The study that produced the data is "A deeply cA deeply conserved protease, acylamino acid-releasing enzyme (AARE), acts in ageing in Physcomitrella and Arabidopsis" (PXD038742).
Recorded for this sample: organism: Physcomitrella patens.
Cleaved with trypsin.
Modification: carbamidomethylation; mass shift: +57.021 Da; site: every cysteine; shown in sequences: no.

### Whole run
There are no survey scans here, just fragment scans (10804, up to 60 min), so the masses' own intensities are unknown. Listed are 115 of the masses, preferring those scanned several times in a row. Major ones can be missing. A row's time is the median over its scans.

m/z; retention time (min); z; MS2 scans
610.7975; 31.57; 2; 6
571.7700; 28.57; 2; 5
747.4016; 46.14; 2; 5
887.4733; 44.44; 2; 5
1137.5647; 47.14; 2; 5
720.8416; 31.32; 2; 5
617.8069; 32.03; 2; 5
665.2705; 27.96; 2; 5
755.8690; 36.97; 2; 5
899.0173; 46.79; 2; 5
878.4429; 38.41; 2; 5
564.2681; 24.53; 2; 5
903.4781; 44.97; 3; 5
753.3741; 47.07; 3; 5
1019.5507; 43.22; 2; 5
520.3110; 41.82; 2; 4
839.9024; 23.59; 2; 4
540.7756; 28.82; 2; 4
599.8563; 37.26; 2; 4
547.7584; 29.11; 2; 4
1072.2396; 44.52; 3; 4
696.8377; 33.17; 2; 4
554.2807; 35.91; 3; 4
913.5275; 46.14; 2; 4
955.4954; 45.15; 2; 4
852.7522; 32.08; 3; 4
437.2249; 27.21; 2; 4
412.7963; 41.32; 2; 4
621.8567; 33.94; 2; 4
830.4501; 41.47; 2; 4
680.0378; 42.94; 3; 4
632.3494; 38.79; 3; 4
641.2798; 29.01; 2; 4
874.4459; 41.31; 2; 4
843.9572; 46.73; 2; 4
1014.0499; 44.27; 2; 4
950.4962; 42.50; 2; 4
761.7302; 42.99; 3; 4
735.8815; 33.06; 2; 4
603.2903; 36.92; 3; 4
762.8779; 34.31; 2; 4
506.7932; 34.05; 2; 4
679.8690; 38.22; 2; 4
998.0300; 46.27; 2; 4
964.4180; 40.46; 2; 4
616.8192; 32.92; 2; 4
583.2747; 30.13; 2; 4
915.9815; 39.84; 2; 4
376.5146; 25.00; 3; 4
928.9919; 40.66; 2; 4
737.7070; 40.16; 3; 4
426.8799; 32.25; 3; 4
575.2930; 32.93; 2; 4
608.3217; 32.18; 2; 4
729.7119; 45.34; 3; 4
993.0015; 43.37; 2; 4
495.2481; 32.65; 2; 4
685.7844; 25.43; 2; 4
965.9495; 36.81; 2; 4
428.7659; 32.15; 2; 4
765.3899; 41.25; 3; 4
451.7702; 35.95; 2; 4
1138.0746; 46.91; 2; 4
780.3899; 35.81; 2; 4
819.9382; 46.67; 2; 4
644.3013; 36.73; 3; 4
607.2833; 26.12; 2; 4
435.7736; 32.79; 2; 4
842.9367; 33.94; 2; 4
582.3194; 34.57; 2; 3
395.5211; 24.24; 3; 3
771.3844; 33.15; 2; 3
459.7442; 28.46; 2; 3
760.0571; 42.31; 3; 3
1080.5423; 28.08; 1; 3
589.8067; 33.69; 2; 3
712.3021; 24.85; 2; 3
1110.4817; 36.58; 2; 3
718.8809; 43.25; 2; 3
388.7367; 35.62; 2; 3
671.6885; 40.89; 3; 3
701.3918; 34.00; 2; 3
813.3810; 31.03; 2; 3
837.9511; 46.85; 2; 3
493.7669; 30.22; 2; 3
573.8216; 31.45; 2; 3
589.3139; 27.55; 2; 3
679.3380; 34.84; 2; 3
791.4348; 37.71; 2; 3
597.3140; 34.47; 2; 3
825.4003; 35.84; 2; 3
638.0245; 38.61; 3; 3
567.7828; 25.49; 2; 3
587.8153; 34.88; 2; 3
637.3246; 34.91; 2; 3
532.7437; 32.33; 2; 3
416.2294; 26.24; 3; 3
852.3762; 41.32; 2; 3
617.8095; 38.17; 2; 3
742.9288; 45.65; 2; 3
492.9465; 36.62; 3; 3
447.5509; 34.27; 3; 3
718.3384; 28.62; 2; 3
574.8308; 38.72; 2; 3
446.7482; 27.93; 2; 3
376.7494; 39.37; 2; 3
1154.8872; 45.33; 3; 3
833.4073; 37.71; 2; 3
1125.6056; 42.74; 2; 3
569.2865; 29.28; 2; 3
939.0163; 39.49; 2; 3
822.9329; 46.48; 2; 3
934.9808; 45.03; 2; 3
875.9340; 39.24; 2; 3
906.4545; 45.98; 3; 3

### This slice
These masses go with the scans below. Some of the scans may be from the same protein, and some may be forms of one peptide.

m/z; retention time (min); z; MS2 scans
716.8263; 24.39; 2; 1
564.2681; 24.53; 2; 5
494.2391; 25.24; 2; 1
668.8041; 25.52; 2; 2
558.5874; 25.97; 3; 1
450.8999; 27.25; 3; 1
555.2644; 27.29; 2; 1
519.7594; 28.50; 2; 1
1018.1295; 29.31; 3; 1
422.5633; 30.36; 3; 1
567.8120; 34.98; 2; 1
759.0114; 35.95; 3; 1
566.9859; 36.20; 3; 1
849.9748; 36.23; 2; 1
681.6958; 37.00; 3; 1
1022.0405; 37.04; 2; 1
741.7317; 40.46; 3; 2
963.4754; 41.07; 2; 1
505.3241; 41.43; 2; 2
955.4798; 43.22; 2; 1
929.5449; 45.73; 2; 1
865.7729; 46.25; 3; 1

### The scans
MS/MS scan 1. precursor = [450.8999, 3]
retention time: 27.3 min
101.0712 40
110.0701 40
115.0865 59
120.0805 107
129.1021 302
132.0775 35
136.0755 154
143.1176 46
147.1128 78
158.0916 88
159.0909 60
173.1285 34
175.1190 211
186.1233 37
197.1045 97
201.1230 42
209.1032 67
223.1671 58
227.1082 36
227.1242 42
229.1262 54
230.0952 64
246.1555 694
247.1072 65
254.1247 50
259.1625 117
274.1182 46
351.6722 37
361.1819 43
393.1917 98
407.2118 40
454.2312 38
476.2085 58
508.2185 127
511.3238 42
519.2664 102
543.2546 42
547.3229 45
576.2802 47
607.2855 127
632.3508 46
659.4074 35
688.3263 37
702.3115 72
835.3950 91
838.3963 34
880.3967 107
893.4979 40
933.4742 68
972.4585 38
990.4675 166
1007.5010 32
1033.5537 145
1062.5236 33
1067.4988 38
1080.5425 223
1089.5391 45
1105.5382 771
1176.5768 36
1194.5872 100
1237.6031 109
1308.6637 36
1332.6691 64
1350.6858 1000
Explained peaks: -
Potential peptides: no reliable match

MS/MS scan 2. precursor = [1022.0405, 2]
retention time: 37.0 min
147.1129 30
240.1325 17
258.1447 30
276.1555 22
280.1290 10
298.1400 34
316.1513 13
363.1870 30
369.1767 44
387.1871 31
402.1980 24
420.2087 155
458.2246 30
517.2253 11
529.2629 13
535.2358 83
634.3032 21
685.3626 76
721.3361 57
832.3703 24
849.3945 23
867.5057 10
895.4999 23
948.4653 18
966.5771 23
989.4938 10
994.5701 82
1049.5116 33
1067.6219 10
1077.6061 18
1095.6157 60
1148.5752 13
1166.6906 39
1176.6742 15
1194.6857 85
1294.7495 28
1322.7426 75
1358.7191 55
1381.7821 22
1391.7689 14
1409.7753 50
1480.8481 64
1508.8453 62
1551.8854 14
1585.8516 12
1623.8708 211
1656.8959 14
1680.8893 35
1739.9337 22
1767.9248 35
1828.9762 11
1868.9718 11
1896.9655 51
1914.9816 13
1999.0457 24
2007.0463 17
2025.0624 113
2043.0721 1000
Explained peaks: 147.1129 y1 +K; 276.1555 y2 +E; 363.1870 y3 +S; 420.2087 y4 +G; 535.2358 y5 +D; 634.3032 y6 +V; 721.3361 y7 +S; 849.3945 y8 +Q; 948.4653 y9 +V; 1049.5116 y10 +T; 1148.5752 y11 +V; 1358.7191 y13 +PL; 1585.8516 y15 +AR; 1656.8959 y16 +A; 1828.9762 y18 +TA; 316.1513 b3 +[Acetyl]-ATT; 387.1871 b4 +A; 458.2246 b5 +A; 529.2629 b6 +A; 685.3626 b7 +R; 895.4999 b9 +PL; 994.5701 b10 +V; 1095.6157 b11 +T; 1194.6857 b12 +V; 1322.7426 b13 +Q; 1409.7753 b14 +S; 1508.8453 b15 +V; 1623.8708 b16 +D; 1680.8893 b17 +G; 1767.9248 b18 +S; 1896.9655 b19 +E; 258.1447 y2-H2O; 402.1980 y4-H2O; 517.2253 y5-H2O; 832.3703 y8-NH3; 298.1400 b3-H2O; 369.1767 b4-H2O; 1077.6061 b11-H2O; 1176.6742 b12-H2O; 1391.7689 b14-H2O; 867.5057 a9; 966.5771 a10; 1067.6219 a11; 1166.6906 a12; 1294.7495 a13; 1381.7821 a14; 1480.8481 a15; 1739.9337 a18; 1868.9718 a19; 2043.0721 parent
Potential peptides: {"[Acetyl]-ATTAAARPLVTVQSVDGSEK": 0.99}
Protein: Large ribosomal subunit protein uL4 C-terminal domain-containing protein (LOC112276035, A9RHY0, Physcomitrium patens)

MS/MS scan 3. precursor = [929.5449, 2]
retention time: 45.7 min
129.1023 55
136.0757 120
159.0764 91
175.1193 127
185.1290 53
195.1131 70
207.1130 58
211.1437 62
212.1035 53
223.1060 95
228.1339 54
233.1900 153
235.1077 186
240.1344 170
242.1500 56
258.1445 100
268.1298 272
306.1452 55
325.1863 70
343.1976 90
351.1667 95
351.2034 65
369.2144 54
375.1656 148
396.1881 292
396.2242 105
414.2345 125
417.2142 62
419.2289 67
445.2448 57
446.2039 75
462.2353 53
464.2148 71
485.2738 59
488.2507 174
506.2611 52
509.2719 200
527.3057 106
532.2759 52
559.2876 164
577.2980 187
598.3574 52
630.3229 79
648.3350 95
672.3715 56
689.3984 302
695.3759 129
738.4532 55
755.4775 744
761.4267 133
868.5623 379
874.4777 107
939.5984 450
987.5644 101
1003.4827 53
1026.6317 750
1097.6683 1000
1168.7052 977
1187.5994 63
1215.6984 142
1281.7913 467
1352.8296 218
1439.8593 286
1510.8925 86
Explained peaks: 175.1193 y1 +R; 755.4775 y7; 868.5623 y8 +I; 939.5984 y9 +A; 1026.6317 y10 +S; 1097.6683 y11 +A; 1168.7052 y12 +A; 1281.7913 y13 +L; 1352.8296 y14 +A; 1439.8593 y15 +S; 1510.8925 y16 +A; 235.1077 b2 +YA; 419.2289 b4 +IA; 506.2611 b5 +S; 577.2980 b6 +A; 761.4267 b8 +LA; 738.4532 y7-NH3; 488.2507 b5-H2O; 559.2876 b6-H2O; 672.3715 b7-H2O; 207.1130 a2; 159.0764 internal AS; 185.1290 internal AI; 211.1437 internal IP; 343.1976 internal AIAS; 369.2144 internal SAIP; 136.0757 imm. Y
Potential peptides: {"YAIASALAASAIPSLVLAR": 0.99}
Protein: Large ribosomal subunit protein uL4 C-terminal domain-containing protein (LOC112276035, A9RHY0, Physcomitrium patens)

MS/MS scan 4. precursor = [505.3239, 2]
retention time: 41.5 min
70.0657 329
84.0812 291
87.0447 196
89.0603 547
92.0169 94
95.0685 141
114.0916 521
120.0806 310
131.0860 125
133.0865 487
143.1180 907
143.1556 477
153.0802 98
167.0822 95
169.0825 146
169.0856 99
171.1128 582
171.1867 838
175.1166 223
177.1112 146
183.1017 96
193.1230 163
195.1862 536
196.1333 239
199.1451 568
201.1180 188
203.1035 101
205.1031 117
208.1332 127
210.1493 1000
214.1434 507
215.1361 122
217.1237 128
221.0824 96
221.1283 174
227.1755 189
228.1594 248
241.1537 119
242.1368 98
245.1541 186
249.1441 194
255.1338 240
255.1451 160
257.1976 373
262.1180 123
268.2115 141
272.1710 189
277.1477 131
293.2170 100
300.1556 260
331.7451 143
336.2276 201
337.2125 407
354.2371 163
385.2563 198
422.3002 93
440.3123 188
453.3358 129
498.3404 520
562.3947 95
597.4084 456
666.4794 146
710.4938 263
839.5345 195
Explained peaks: 175.1166 y1 +R; 272.1710 y2 +P; 385.2563 y3 +L; 498.3404 y4 +I; 597.4084 y5 +V; 710.4938 y6 +L; 839.5345 y7 +E; 171.1128 b2 +AV; 300.1556 b3 +E; 255.1451 y2-NH3; 143.1180 a2; 70.0657 imm. P
Potential peptides: {"AVELVILPR": 0.99}
Protein: Mg-protoporphyrin IX chelatase (LOC112292484, A9SD10, Physcomitrium patens)

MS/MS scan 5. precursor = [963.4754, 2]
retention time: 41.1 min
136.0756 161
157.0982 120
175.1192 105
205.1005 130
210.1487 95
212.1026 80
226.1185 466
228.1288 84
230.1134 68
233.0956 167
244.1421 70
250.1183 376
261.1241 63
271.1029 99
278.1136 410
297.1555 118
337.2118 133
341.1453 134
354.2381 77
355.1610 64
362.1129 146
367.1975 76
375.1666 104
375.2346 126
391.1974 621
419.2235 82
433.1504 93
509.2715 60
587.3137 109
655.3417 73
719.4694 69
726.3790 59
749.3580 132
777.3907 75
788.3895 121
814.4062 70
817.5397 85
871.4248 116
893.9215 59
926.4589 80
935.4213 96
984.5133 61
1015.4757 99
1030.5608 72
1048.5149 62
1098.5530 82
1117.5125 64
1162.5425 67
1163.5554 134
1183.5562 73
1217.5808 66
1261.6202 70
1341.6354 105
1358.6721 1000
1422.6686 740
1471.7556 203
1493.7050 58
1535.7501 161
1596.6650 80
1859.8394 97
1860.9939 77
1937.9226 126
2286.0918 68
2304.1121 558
Explained peaks: 175.1192 y1 +R; 375.2346 y3 +LS; 587.3137 y5 +PD; 788.3895 y7 +SN; 935.4213 y8 +M[Oxidation]; 1048.5149 y9 +I; 1162.5425 y10 +N; 1422.6686 y12 +PY; 1535.7501 y13 +L; 278.1136 b2 +NY; 391.1974 b3 +I; 244.1421 y2-H2O; 871.4248 y8-CH4SO; 984.5133 y9-CH4SO; 1098.5530 y10-CH4SO; 1261.6202 y11-CH4SO; 1358.6721 y12-CH4SO; 1471.7556 y13-CH4SO; 250.1183 a2; 375.1666 internal PYN; 136.0756 imm. Y
Potential peptides: {"NYILPYNIM[Oxidation]SNPDLSR": 0.99}
Protein: Large ribosomal subunit protein uL4 C-terminal domain-containing protein (LOC112276035, A9RHY0, Physcomitrium patens)

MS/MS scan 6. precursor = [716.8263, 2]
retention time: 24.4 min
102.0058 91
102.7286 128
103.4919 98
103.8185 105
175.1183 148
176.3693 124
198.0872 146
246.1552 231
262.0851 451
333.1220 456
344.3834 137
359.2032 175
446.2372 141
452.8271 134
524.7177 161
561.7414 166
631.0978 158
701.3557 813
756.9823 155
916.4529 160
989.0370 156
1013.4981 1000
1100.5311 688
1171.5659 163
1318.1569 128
Explained peaks: 175.1183 y1 +R; 359.2032 y3 +PS; 446.2372 y4 +S; 701.3557 y7 +PSA; 916.4529 y9 +SQ; 1013.4981 y10 +P; 1100.5311 y11 +S; 1171.5659 y12 +A; 262.0851 b2 +M[Oxidation]N; 333.1220 b3 +A; 198.0872 b2-CH4SO
Potential peptides: {"M[Oxidation]NASPSQPSASPSR": 0.99}
Protein: Transmembrane protein 209 (LOC112289925, A0A2K1JRP5, Physcomitrium patens)

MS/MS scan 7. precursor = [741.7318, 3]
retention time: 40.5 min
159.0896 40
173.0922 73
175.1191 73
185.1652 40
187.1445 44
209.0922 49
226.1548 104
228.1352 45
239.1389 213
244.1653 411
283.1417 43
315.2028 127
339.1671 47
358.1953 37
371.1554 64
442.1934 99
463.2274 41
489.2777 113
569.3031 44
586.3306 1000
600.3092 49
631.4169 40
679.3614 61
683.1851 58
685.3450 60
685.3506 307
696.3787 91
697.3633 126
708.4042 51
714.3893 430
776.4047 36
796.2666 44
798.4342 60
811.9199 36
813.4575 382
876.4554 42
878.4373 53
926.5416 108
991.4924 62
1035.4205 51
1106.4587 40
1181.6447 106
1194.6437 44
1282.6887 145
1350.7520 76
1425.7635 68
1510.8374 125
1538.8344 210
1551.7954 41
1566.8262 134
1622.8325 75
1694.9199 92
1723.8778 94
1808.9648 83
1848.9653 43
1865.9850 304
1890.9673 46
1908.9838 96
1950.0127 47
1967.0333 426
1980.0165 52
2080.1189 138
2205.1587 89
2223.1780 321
Explained peaks: -
Potential peptides: no peptide assigned

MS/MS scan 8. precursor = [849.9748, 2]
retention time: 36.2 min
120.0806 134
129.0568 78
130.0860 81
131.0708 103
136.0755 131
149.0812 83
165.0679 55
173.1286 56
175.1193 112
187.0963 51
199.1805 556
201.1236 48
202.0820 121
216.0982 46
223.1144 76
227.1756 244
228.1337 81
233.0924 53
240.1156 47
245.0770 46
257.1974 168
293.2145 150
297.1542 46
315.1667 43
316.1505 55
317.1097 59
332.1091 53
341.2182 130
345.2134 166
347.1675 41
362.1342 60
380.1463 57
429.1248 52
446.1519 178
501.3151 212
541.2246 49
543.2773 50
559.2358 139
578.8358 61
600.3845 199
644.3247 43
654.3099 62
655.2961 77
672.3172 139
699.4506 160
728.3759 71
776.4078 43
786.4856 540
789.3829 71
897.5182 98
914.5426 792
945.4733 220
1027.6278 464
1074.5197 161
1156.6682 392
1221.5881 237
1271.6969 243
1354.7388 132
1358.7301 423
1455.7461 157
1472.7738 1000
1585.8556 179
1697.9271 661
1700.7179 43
Explained peaks: 345.2134 y3 +PTK; 501.3151 y4 +R; 600.3845 y5 +V; 699.4506 y6 +V; 786.4856 y7 +S; 914.5426 y8 +Q; 1027.6278 y9 +I; 1156.6682 y10 +E; 578.8358 y10 2+; 1271.6969 y11 +D; 1358.7301 y12 +S; 1472.7738 y13 +N; 1585.8556 y14 +I; 227.1756 b2 +II; 341.2182 b3 +N; 543.2773 b5 +SD; 672.3172 b6 +E; 1354.7388 b12; 130.0860 y1-NH3; 897.5182 y8-NH3; 1455.7461 y13-NH3; 728.3759 y13-NH3 2+; 654.3099 b6-H2O; 655.2961 b6-NH3; 199.1805 a2; 644.3247 a6; 202.0820 internal NS; 216.0982 internal QS; 228.1337 internal IN; 245.0770 internal DE; 297.1542 internal INS-H2O; 315.1667 internal INS; 317.1097 internal NSD; 332.1091 internal SDE; 446.1519 internal NSDE
Potential peptides: {"IINSDEIQSVVRPTK": 0.99}
Protein: Large ribosomal subunit protein uL4 C-terminal domain-containing protein (LOC112276035, A9RHY0, Physcomitrium patens)

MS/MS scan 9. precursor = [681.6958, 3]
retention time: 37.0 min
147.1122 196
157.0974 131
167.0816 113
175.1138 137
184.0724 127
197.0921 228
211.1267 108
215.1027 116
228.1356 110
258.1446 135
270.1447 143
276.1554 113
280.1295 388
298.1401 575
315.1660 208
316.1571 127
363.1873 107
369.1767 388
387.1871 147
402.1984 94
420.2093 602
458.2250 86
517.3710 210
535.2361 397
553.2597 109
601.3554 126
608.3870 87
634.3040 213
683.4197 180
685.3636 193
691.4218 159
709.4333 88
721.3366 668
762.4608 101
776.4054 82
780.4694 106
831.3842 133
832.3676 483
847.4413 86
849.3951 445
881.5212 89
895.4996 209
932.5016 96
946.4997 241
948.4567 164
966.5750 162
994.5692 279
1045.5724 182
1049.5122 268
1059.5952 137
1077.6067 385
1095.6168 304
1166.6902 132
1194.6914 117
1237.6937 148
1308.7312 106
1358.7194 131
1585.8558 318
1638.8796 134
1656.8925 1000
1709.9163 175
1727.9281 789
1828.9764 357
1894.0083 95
The same neutral mass as scan 2, at another charge and at about the same time. The peaks in common include that scan's y7, y8, y9, y10, y13, y15, y16 and y18.
Explained peaks: 147.1122 y1 +K; 276.1554 y2 +E; 363.1873 y3 +S; 420.2093 y4 +G; 535.2361 y5 +D; 634.3040 y6 +V; 721.3366 y7 +S; 849.3951 y8 +Q; 948.4567 y9 +V; 1049.5122 y10 +T; 1358.7194 y13 +PLV; 1585.8558 y15 +AR; 1656.8925 y16 +A; 1727.9281 y17 +A; 1828.9764 y18 +T; 215.1027 b2 +[Acetyl]-AT; 387.1871 b4 +TA; 458.2250 b5 +A; 685.3636 b7 +AR; 895.4996 b9 +PL; 994.5692 b10 +V; 1095.6168 b11 +T; 1194.6914 b12 +V; 258.1446 y2-H2O; 402.1984 y4-H2O; 831.3842 y8-H2O; 832.3676 y8-NH3; 1638.8796 y16-H2O; 1709.9163 y17-H2O; 197.0921 b2-H2O; 298.1401 b3-H2O; 369.1767 b4-H2O; 1077.6067 b11-H2O; 966.5750 a10; 1166.6902 a12; 228.1356 internal VQ; 315.1660 internal VQS
Potential peptides: {"[Acetyl]-ATTAAARPLVTVQSVDGSEK": 0.99}
Protein: Large ribosomal subunit protein uL4 C-terminal domain-containing protein (LOC112276035, A9RHY0, Physcomitrium patens)

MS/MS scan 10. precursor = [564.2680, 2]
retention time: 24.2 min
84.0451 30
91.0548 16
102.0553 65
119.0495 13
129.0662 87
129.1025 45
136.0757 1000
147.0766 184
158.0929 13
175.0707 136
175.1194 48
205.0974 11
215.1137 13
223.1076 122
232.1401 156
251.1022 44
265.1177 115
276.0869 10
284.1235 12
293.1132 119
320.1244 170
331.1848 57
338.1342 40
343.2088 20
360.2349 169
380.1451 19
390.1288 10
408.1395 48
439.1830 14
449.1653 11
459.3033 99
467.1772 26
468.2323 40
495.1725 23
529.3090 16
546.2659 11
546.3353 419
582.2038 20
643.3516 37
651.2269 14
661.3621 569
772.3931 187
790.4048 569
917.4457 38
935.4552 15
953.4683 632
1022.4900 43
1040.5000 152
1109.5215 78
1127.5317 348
Explained peaks: -
Potential peptides: no peptide assigned

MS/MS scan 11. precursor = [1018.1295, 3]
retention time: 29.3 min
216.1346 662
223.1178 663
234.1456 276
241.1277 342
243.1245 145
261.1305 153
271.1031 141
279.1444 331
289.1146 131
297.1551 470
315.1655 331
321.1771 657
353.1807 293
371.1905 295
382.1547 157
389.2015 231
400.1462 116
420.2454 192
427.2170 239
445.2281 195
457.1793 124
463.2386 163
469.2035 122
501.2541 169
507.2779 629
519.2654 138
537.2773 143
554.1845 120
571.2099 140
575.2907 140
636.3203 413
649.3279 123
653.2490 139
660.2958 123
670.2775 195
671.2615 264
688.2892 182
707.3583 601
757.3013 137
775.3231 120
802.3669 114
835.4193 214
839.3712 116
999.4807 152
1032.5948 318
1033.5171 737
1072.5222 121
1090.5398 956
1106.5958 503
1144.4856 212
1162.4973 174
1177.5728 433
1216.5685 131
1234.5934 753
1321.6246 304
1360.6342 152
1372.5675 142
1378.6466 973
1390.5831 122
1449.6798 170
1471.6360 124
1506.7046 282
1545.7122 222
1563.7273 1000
Explained peaks: 234.1456 y2 +KS; 321.1771 y3 +S; 420.2454 y4 +V; 507.2779 y5 +S; 636.3203 y6 +E; 707.3583 y7 +A; 835.4193 y8 +Q; 1033.5171 y10 +PT; 1090.5398 y11 +G; 1177.5728 y12 +S; 1234.5934 y13 +G; 1321.6246 y14 +S; 1378.6466 y15 +G; 1449.6798 y16 +A; 1506.7046 y17 +G; 1563.7273 y18 +G; 289.1146 b3 +SNS; 688.2892 b8; 775.3231 b9 +S; 1162.4973 b14; 1390.5831 b17 +NGG; 216.1346 y2-H2O; 1072.5222 y11-H2O; 1360.6342 y15-H2O; 1545.7122 y18-H2O; 271.1031 b3-H2O; 400.1462 b4-H2O; 571.2099 b7-H2O; 670.2775 b8-H2O; 671.2615 b8-NH3; 1144.4856 b14-H2O; 1372.5675 b17-H2O; 1471.6360 b18-H2O; 660.2958 a8
Potential peptides: {"SNSEGGGVSSGSGVNGGVGGAGSGSGPTQAESVSKS": 0.99}
Protein: C3H1-type domain-containing protein (LOC112278079, A0A2K1ICS8, Physcomitrium patens)

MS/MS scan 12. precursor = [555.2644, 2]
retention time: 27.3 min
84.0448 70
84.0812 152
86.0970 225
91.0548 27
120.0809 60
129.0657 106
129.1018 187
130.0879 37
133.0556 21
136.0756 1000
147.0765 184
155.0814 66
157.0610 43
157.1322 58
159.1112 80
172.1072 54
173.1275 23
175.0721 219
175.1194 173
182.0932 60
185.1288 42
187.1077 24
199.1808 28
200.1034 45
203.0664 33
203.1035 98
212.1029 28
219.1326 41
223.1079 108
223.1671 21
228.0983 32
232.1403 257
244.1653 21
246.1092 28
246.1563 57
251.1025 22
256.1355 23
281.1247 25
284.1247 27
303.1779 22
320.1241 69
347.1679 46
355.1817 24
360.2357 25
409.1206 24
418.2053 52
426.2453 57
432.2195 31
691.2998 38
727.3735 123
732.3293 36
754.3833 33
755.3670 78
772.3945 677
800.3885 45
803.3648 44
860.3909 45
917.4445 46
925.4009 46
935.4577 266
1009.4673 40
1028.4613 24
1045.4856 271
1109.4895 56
Explained peaks: 175.1194 y1 +R; 303.1779 y2 +Q; 432.2195 y3 +E; 691.2998 y6 +SGD; 925.4009 y8 +SF; 185.1288 b2 +IA; 157.1322 a2; 244.1653 a3; 84.0448 imm. E-H2O; 86.0970 imm. L/I; 120.0809 imm. F
Potential peptides: {"IASFSGDEQR": 0.90}
Protein: Phytanoyl-CoA dioxygenase (LOC112290019, A9SWG7, Physcomitrium patens)

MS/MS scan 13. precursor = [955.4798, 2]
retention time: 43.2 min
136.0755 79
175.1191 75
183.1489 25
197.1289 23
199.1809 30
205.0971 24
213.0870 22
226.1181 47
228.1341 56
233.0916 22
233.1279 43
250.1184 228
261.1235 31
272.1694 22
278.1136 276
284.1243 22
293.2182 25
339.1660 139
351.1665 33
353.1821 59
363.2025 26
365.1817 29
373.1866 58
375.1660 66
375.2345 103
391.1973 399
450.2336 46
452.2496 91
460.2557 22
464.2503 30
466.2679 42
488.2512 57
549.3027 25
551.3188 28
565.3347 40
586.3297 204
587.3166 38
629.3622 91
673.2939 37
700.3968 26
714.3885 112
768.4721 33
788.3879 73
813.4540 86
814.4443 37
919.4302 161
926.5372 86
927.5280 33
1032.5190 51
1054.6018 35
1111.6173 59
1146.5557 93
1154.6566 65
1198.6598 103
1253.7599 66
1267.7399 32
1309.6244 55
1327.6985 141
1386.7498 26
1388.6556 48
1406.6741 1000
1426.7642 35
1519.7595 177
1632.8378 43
Compared with scan 5, this peptide measures about 15.99 Da lighter. Shared peaks include that scan's b2, b3, y1, y3, y5 and y7. Moved by the same mass: scan 5's y8 to 919.4302, y9 to 1032.5190, y10 to 1146.5557, y12 to 1406.6741, y13 to 1519.7595.
Explained peaks: 175.1191 y1 +R; 375.2345 y3 +LS; 587.3166 y5 +PD; 788.3879 y7 +SN; 919.4302 y8 +M; 1032.5190 y9 +I; 1146.5557 y10 +N; 1309.6244 y11 +Y; 1406.6741 y12 +P; 1519.7595 y13 +L; 1632.8378 y14 +I; 278.1136 b2 +NY; 391.1973 b3 +I; 1388.6556 y12-H2O; 373.1866 b3-H2O; 250.1184 a2; 363.2025 a3; 213.0870 internal PD; 228.1341 internal NI; 233.1279 internal PY-CO; 261.1235 internal PY; 375.1660 internal PYN; 488.2512 internal LPYN; 136.0755 imm. Y
Potential peptides: {"NYILPYNIMSNPDLSR": 0.99}
Protein: Large ribosomal subunit protein uL4 C-terminal domain-containing protein (LOC112276035, A9RHY0, Physcomitrium patens)

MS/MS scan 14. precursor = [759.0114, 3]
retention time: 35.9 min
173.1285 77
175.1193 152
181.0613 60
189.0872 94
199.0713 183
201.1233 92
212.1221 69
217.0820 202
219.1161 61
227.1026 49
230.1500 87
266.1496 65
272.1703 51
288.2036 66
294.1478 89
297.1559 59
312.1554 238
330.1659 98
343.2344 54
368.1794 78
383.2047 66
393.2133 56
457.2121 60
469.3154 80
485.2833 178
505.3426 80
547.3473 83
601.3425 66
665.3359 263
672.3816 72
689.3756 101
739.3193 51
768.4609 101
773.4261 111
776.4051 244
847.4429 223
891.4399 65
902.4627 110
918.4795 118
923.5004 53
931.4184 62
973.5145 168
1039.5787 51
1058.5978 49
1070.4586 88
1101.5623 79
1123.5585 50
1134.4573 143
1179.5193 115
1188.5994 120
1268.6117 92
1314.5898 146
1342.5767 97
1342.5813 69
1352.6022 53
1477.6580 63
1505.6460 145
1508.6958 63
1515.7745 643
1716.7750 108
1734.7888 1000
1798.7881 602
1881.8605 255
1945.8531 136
Explained peaks: 294.1478 y2 +M[Oxidation]K; 457.2121 y3 +Y; 1134.4573 y8; 1798.7881 y14; 1945.8531 y15 +F; 217.0820 b2 +ES; 330.1659 b3 +L; 230.1500 y2-CH4SO; 393.2133 y3-CH4SO; 1070.4586 y8-CH4SO; 1352.6022 y11-CH4SO; 1508.6958 y12-CH4SO; 1734.7888 y14-CH4SO; 1881.8605 y15-CH4SO; 199.0713 b2-H2O; 312.1554 b3-H2O; 1123.5585 b10-H2O; 189.0872 a2; 383.2047 internal PER; 665.3359 internal PERPGQ
Potential peptides: {"ESLFPERPGQPECQYYM[Oxidation]K": 0.90}
Protein: C3H1-type domain-containing protein (LOC112278079, A0A2K1ICS8, Physcomitrium patens)

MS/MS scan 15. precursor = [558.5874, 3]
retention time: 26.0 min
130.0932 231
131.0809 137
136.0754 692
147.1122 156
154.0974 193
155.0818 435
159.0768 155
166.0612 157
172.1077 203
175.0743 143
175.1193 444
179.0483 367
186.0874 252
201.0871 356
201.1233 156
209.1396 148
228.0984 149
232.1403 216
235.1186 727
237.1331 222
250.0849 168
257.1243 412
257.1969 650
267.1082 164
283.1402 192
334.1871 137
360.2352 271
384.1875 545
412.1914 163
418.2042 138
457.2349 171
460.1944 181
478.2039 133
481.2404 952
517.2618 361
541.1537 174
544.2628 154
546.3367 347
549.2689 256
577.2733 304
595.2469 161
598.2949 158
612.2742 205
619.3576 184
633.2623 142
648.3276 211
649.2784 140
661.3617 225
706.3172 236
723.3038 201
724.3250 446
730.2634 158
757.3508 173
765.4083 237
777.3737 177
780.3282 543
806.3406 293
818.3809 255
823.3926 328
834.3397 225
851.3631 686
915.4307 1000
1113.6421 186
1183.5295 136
Explained peaks: 384.1875 y3 +HVE; 481.2404 y4 +P; 724.3250 y6 +EN; 823.3926 y7 +V; 201.0871 b2 +AE; 595.2469 b5 +EHQ; 723.3038 b6 +Q; 780.3282 b7 +G; 851.3631 b8 +A; 577.2733 y5-H2O; 706.3172 y6-H2O; 834.3397 b8-NH3; 257.1243 internal QGA; 334.1871 internal PHV; 478.2039 internal ENPH
Potential peptides: {"AEEHQQGAVENPHVE": 0.99}
Protein: HVA22-like protein (LOC112290512, A9U1L2, Physcomitrium patens)

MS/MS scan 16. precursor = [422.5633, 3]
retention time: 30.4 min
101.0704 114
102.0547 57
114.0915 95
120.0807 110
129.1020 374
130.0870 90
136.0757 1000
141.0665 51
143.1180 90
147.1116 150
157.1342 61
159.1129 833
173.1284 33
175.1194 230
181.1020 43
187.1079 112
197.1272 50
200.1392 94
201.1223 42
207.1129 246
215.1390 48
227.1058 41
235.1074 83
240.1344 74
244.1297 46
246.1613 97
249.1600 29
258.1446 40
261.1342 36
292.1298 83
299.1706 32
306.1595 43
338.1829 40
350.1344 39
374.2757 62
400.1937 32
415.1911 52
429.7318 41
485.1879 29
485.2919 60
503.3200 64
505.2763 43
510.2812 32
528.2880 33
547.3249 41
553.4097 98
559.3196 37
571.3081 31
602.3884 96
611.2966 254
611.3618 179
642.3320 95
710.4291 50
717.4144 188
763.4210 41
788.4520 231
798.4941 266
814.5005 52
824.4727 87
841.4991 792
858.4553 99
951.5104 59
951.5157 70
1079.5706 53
Explained peaks: 147.1116 y1 +K; 374.2757 y3 +KV; 503.3200 y4 +E; 602.3884 y5 +V; 717.4144 y6 +D; 788.4520 y7 +A; 951.5157 y8 +Y; 1079.5706 y10 +GA; 187.1079 b2 +SV; 244.1297 b3 +G; 129.1020 y1-H2O; 130.0870 y1-NH3; 159.1129 a2; 292.1298 internal GAY; 350.1344 internal YAD; 102.0547 imm. E; 136.0757 imm. Y
Potential peptides: {"SVGAYADVEKVK": 0.99}
Protein: Large ribosomal subunit protein uL4 C-terminal domain-containing protein (LOC112276035, A9RHY0, Physcomitrium patens)

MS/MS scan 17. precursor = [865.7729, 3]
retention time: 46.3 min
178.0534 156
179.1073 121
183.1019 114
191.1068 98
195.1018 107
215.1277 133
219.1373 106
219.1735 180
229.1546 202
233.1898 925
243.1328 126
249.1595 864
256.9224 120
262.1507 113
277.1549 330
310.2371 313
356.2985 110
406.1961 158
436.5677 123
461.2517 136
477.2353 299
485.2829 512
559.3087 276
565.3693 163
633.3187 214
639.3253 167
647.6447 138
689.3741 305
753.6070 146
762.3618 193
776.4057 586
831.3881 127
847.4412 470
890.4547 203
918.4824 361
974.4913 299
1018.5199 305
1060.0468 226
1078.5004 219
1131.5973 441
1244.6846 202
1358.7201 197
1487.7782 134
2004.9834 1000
Explained peaks: 262.1507 y2 +SR; 633.3187 y5 +LEE; 762.3618 y6 +E; 890.4547 y7 +K; 1018.5199 y8 +Q; 1131.5973 y9 +I; 1244.6846 y10 +L; 1358.7201 y11 +N; 1487.7782 y12 +E; 974.4913 y16 2+; 2004.9834 y17 +G; 277.1549 b2 +YI; 406.1961 b3 +E; 477.2353 b4 +A; 249.1595 a2; 243.1328 internal IE
Potential peptides: {"YIEAIGPESFENLIQKELEESR at M+1": 0.99}
Protein: HVA22-like protein (LOC112290512, A9U1L2, Physcomitrium patens)

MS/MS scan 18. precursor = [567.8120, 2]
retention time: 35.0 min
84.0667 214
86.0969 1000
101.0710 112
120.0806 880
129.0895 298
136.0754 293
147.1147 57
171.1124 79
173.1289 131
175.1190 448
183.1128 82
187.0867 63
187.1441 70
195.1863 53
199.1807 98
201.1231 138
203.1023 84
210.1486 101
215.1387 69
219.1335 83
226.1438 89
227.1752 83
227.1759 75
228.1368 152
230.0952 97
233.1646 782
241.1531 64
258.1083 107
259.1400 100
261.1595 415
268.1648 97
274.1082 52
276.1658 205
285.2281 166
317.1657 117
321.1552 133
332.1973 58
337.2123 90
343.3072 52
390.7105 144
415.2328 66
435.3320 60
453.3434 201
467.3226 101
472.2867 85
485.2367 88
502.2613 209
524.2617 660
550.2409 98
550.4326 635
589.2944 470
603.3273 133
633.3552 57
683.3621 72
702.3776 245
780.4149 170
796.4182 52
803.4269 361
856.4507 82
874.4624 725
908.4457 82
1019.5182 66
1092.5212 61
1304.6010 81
Explained peaks: 175.1190 y1 +R; 276.1658 y2 +T; 502.2613 y4 +PE; 589.2944 y5 +S; 702.3776 y6 +I; 803.4269 y7 +T; 874.4624 y8 +A; 261.1595 b2 +FL; 332.1973 b3 +A; 633.3552 b6 +TIS; 259.1400 y2-NH3; 485.2367 y4-NH3; 856.4507 y8-H2O; 415.2328 b4-H2O; 233.1646 a2; 173.1289 internal IS-CO; 183.1128 internal IS-H2O; 187.1441 internal TI-CO; 201.1231 internal IS; 215.1387 internal TI; 86.0969 imm. L/I; 120.0806 imm. F
Potential peptides: {"FLATISPETR": 0.99}
Protein: HVA22-like protein (LOC112290512, A9U1L2, Physcomitrium patens)

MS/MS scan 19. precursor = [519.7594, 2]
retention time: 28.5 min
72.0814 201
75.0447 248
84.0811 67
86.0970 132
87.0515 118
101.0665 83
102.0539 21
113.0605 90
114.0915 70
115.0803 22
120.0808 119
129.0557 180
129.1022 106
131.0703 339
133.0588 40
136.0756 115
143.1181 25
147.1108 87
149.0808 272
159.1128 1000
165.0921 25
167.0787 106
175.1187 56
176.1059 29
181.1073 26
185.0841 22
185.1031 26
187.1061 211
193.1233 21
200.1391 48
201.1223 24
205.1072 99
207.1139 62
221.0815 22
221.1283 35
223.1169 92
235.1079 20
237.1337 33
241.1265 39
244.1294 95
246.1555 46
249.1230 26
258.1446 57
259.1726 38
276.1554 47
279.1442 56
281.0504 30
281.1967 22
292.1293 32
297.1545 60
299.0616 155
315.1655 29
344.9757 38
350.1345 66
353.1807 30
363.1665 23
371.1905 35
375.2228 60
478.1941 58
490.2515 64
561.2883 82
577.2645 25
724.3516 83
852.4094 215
Compared with scan 16, the neutral mass is about 227.16 Da lighter. The peaks in common include that scan's b2, b3 and y1. Shifted by that mass: scan 16's y4 to 276.1554 (y2 here), y5 to 375.2228 (y3 here), y6 to 490.2515 (y4 here), y7 to 561.2883 (y5 here), y8 to 724.3516 (y6 here).
Explained peaks: 147.1108 y1 +K; 276.1554 y2 +E; 375.2228 y3 +V; 490.2515 y4 +D; 561.2883 y5 +A; 724.3516 y6 +Y; 852.4094 y8 +GA; 187.1061 b2 +SV; 244.1294 b3 +G; 315.1655 b4 +A; 129.1022 y1-H2O; 258.1446 y2-H2O; 297.1545 b4-H2O; 159.1128 a2; 207.1139 internal AY-CO; 235.1079 internal AY; 292.1293 internal GAY; 350.1345 internal YAD; 363.1665 internal GAYA; 72.0814 imm. V; 84.0811 imm. K-NH3; 102.0539 imm. E; 136.0756 imm. Y
Potential peptides: {"SVGAYADVEK": 0.99}
Protein: Large ribosomal subunit protein uL4 C-terminal domain-containing protein (LOC112276035, A9RHY0, Physcomitrium patens)

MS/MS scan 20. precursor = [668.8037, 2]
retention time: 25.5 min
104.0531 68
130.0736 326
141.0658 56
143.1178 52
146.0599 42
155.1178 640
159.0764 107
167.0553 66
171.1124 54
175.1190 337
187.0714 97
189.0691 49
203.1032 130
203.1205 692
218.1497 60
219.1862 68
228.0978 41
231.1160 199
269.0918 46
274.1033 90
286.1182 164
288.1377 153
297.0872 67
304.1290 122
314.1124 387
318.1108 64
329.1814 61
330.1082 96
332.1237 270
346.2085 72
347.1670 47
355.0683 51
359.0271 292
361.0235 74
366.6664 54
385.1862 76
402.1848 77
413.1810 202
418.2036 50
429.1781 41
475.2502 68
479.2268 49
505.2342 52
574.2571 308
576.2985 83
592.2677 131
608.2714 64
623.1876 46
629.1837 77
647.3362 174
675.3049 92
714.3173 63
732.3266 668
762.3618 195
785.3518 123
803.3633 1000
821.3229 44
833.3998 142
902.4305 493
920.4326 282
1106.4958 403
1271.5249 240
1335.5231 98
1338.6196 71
Explained peaks: 218.1497 y2 +AK; 346.2085 y3 +Q; 475.2502 y4 +E; 576.2985 y5 +T; 647.3362 y6 +A; 762.3618 y7 +D; 833.3998 y8 +A; 920.4326 y9 +S; 1106.4958 y11 +GE; 231.1160 b2 +VM; 288.1377 b3 +G; 329.1814 y3-NH3; 203.1205 a2; 274.1033 internal GES; 318.1108 internal MGE; 104.0531 imm. M
Potential peptides: {"VMGESADATEQAK": 0.99}
Protein: Mg-protoporphyrin IX chelatase (LOC112292484, A9SD10, Physcomitrium patens)

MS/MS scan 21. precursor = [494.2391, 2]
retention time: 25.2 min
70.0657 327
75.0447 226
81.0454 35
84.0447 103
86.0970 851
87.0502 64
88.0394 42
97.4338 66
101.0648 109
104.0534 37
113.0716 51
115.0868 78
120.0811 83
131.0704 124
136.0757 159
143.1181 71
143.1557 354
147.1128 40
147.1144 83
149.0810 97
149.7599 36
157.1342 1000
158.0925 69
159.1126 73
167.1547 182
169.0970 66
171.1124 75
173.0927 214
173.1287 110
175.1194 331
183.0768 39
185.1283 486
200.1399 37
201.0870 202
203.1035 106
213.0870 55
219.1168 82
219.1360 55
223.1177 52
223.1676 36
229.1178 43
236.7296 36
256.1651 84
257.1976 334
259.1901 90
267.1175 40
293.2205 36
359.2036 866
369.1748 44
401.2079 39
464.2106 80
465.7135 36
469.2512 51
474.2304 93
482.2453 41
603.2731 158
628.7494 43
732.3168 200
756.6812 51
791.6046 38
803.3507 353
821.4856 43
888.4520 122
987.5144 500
Explained peaks: 175.1194 y1 +R; 359.2036 y3 +PS; 474.2304 y4 +D; 603.2731 y5 +E; 732.3168 y6 +E; 803.3507 y7 +A; 185.1283 b2 +AL; 256.1651 b3 +A; 158.0925 y1-NH3; 157.1342 a2; 173.0927 internal AE-CO; 183.0768 internal AE-H2O; 201.0870 internal AE; 213.0870 internal DP; 70.0657 imm. P; 84.0447 imm. E-H2O; 86.0970 imm. L/I; 88.0394 imm. D
Potential peptides: {"ALAEEDPSR": 0.99}
Protein: Large ribosomal subunit protein uL29m (LOC112294513, A9SCI5, Physcomitrium patens)

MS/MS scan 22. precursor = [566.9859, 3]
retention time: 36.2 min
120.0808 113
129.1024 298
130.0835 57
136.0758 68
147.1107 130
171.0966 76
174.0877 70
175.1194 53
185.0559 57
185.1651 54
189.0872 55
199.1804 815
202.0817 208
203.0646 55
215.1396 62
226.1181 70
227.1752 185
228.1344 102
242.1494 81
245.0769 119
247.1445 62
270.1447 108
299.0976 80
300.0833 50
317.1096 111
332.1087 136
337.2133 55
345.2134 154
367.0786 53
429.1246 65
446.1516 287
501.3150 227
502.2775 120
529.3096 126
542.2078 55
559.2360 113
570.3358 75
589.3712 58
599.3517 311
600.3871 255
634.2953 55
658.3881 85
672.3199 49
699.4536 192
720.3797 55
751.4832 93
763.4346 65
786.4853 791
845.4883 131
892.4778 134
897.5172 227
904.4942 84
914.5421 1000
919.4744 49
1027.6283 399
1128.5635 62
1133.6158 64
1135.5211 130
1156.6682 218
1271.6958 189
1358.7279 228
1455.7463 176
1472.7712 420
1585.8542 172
Same neutral mass as scan 8, in a different charge state and at about the same time. Recurring here: scan 8's y7, y8, y9, y10, y11, y12, y13 and y14.
Explained peaks: 147.1107 y1 +K; 345.2134 y3 +PT; 501.3150 y4 +R; 600.3871 y5 +V; 699.4536 y6 +V; 786.4853 y7 +S; 914.5421 y8 +Q; 1027.6283 y9 +I; 1156.6682 y10 +E; 1271.6958 y11 +D; 1358.7279 y12 +S; 1472.7712 y13 +N; 1585.8542 y14 +I; 227.1752 b2 +II; 672.3199 b6; 129.1024 y1-H2O; 897.5172 y8-NH3; 1455.7463 y13-NH3; 199.1804 a2; 174.0877 internal NS-CO; 185.0559 internal SD-H2O; 202.0817 internal NS; 203.0646 internal SD; 228.1344 internal IN; 242.1494 internal IQ; 245.0769 internal DE; 299.0976 internal NSD-H2O; 317.1096 internal NSD; 332.1087 internal SDE; 446.1516 internal NSDE
Potential peptides: {"IINSDEIQSVVRPTK": 0.99}
Protein: Large ribosomal subunit protein uL4 C-terminal domain-containing protein (LOC112276035, A9RHY0, Physcomitrium patens)

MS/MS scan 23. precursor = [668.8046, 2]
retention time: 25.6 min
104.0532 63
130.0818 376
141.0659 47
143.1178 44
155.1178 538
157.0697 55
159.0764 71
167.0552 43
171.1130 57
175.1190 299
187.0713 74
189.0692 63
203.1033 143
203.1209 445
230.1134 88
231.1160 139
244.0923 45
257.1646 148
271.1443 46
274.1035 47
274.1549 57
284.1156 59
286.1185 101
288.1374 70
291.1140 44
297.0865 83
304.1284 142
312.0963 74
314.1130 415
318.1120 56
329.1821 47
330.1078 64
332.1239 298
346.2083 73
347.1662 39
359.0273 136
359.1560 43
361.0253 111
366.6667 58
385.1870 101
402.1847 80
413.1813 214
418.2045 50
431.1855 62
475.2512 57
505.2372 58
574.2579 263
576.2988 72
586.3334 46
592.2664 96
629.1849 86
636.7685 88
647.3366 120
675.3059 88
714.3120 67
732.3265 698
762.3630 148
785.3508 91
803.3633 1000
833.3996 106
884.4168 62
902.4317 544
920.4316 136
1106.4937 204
The same precursor as scan 20 and at about the same time. Recurring here: that scan's y3, y4, y5, y6, y7, y8, y9 and y11.
Explained peaks: 346.2083 y3 +QAK; 475.2512 y4 +E; 576.2988 y5 +T; 647.3366 y6 +A; 762.3630 y7 +D; 833.3996 y8 +A; 920.4316 y9 +S; 1106.4937 y11 +GE; 231.1160 b2 +VM; 288.1374 b3 +G; 329.1821 y3-NH3; 203.1209 a2; 274.1035 internal GES; 318.1120 internal MGE; 359.1560 internal TEQ; 104.0532 imm. M
Potential peptides: {"VMGESADATEQAK": 0.99}
Protein: Mg-protoporphyrin IX chelatase (LOC112292484, A9SD10, Physcomitrium patens)

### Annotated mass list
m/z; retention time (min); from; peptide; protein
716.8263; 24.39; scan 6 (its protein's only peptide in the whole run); M[Oxidation]NASPSQPSASPSR; Transmembrane protein 209 (A0A2K1JRP5) (rests on one peptide)
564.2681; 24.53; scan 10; no label; -
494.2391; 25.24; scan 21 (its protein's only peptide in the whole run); ALAEEDPSR; Large ribosomal subunit protein uL29m (A9SCI5) (rests on one peptide)
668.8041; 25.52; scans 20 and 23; VMGESADATEQAK; Mg-protoporphyrin IX chelatase (A9SD10)
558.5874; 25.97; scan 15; AEEHQQGAVENPHVE; HVA22-like protein (A9U1L2)
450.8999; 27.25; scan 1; no label; -
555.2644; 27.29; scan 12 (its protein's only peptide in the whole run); IASFSGDEQR; Phytanoyl-CoA dioxygenase (A9SWG7) (rests on one peptide)
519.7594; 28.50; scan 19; SVGAYADVEK; Large ribosomal subunit protein uL4 C-terminal domain-containing protein (A9RHY0)
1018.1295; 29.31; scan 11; SNSEGGGVSSGSGVNGGVGGAGSGSGPTQAESVSKS; C3H1-type domain-containing protein (A0A2K1ICS8)
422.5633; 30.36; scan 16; SVGAYADVEKVK; Large ribosomal subunit protein uL4 C-terminal domain-containing protein (A9RHY0)
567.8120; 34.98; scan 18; FLATISPETR; HVA22-like protein (A9U1L2)
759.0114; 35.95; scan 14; ESLFPERPGQPECQYYM[Oxidation]K; C3H1-type domain-containing protein (A0A2K1ICS8)
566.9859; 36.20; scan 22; IINSDEIQSVVRPTK; Large ribosomal subunit protein uL4 C-terminal domain-containing protein (A9RHY0)
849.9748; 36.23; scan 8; IINSDEIQSVVRPTK; Large ribosomal subunit protein uL4 C-terminal domain-containing protein (A9RHY0)
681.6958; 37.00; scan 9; [Acetyl]-ATTAAARPLVTVQSVDGSEK; Large ribosomal subunit protein uL4 C-terminal domain-containing protein (A9RHY0)
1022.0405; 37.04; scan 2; [Acetyl]-ATTAAARPLVTVQSVDGSEK; Large ribosomal subunit protein uL4 C-terminal domain-containing protein (A9RHY0)
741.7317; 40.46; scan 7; no label; -
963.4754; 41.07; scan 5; NYILPYNIM[Oxidation]SNPDLSR; Large ribosomal subunit protein uL4 C-terminal domain-containing protein (A9RHY0)
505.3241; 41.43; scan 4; AVELVILPR; Mg-protoporphyrin IX chelatase (A9SD10)
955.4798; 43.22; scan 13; NYILPYNIMSNPDLSR; Large ribosomal subunit protein uL4 C-terminal domain-containing protein (A9RHY0)
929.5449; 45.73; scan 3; YAIASALAASAIPSLVLAR; Large ribosomal subunit protein uL4 C-terminal domain-containing protein (A9RHY0)
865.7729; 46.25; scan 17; YIEAIGPESFENLIQKELEESR at M+1; HVA22-like protein (A9U1L2)

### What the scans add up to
- Scans 2, 3, 5, 8, 9, 13, 16, 19 and 22: 6 peptides of Large ribosomal subunit protein uL4 C-terminal domain-containing protein (LOC112276035, A9RHY0, Physcomitrium patens). These scans cover residues 2-21, 125-143, 176-187 and 280-310 of its 404 residues.
- Scans 4, 20 and 23: 2 peptides of Mg-protoporphyrin IX chelatase (LOC112292484, A9SD10, Physcomitrium patens). These scans cover residues 330-342 and 407-415 of its 779 residues.
- Scans 11 and 14: 2 peptides of C3H1-type domain-containing protein (LOC112278079, A0A2K1ICS8, Physcomitrium patens). These scans cover residues 229-246 and 372-407 of its 407 residues.
- Scans 15, 17 and 18: 3 peptides of HVA22-like protein (LOC112290512, A9U1L2, Physcomitrium patens). These scans cover residues 119-128, 134-155 and 159-173 of its 173 residues.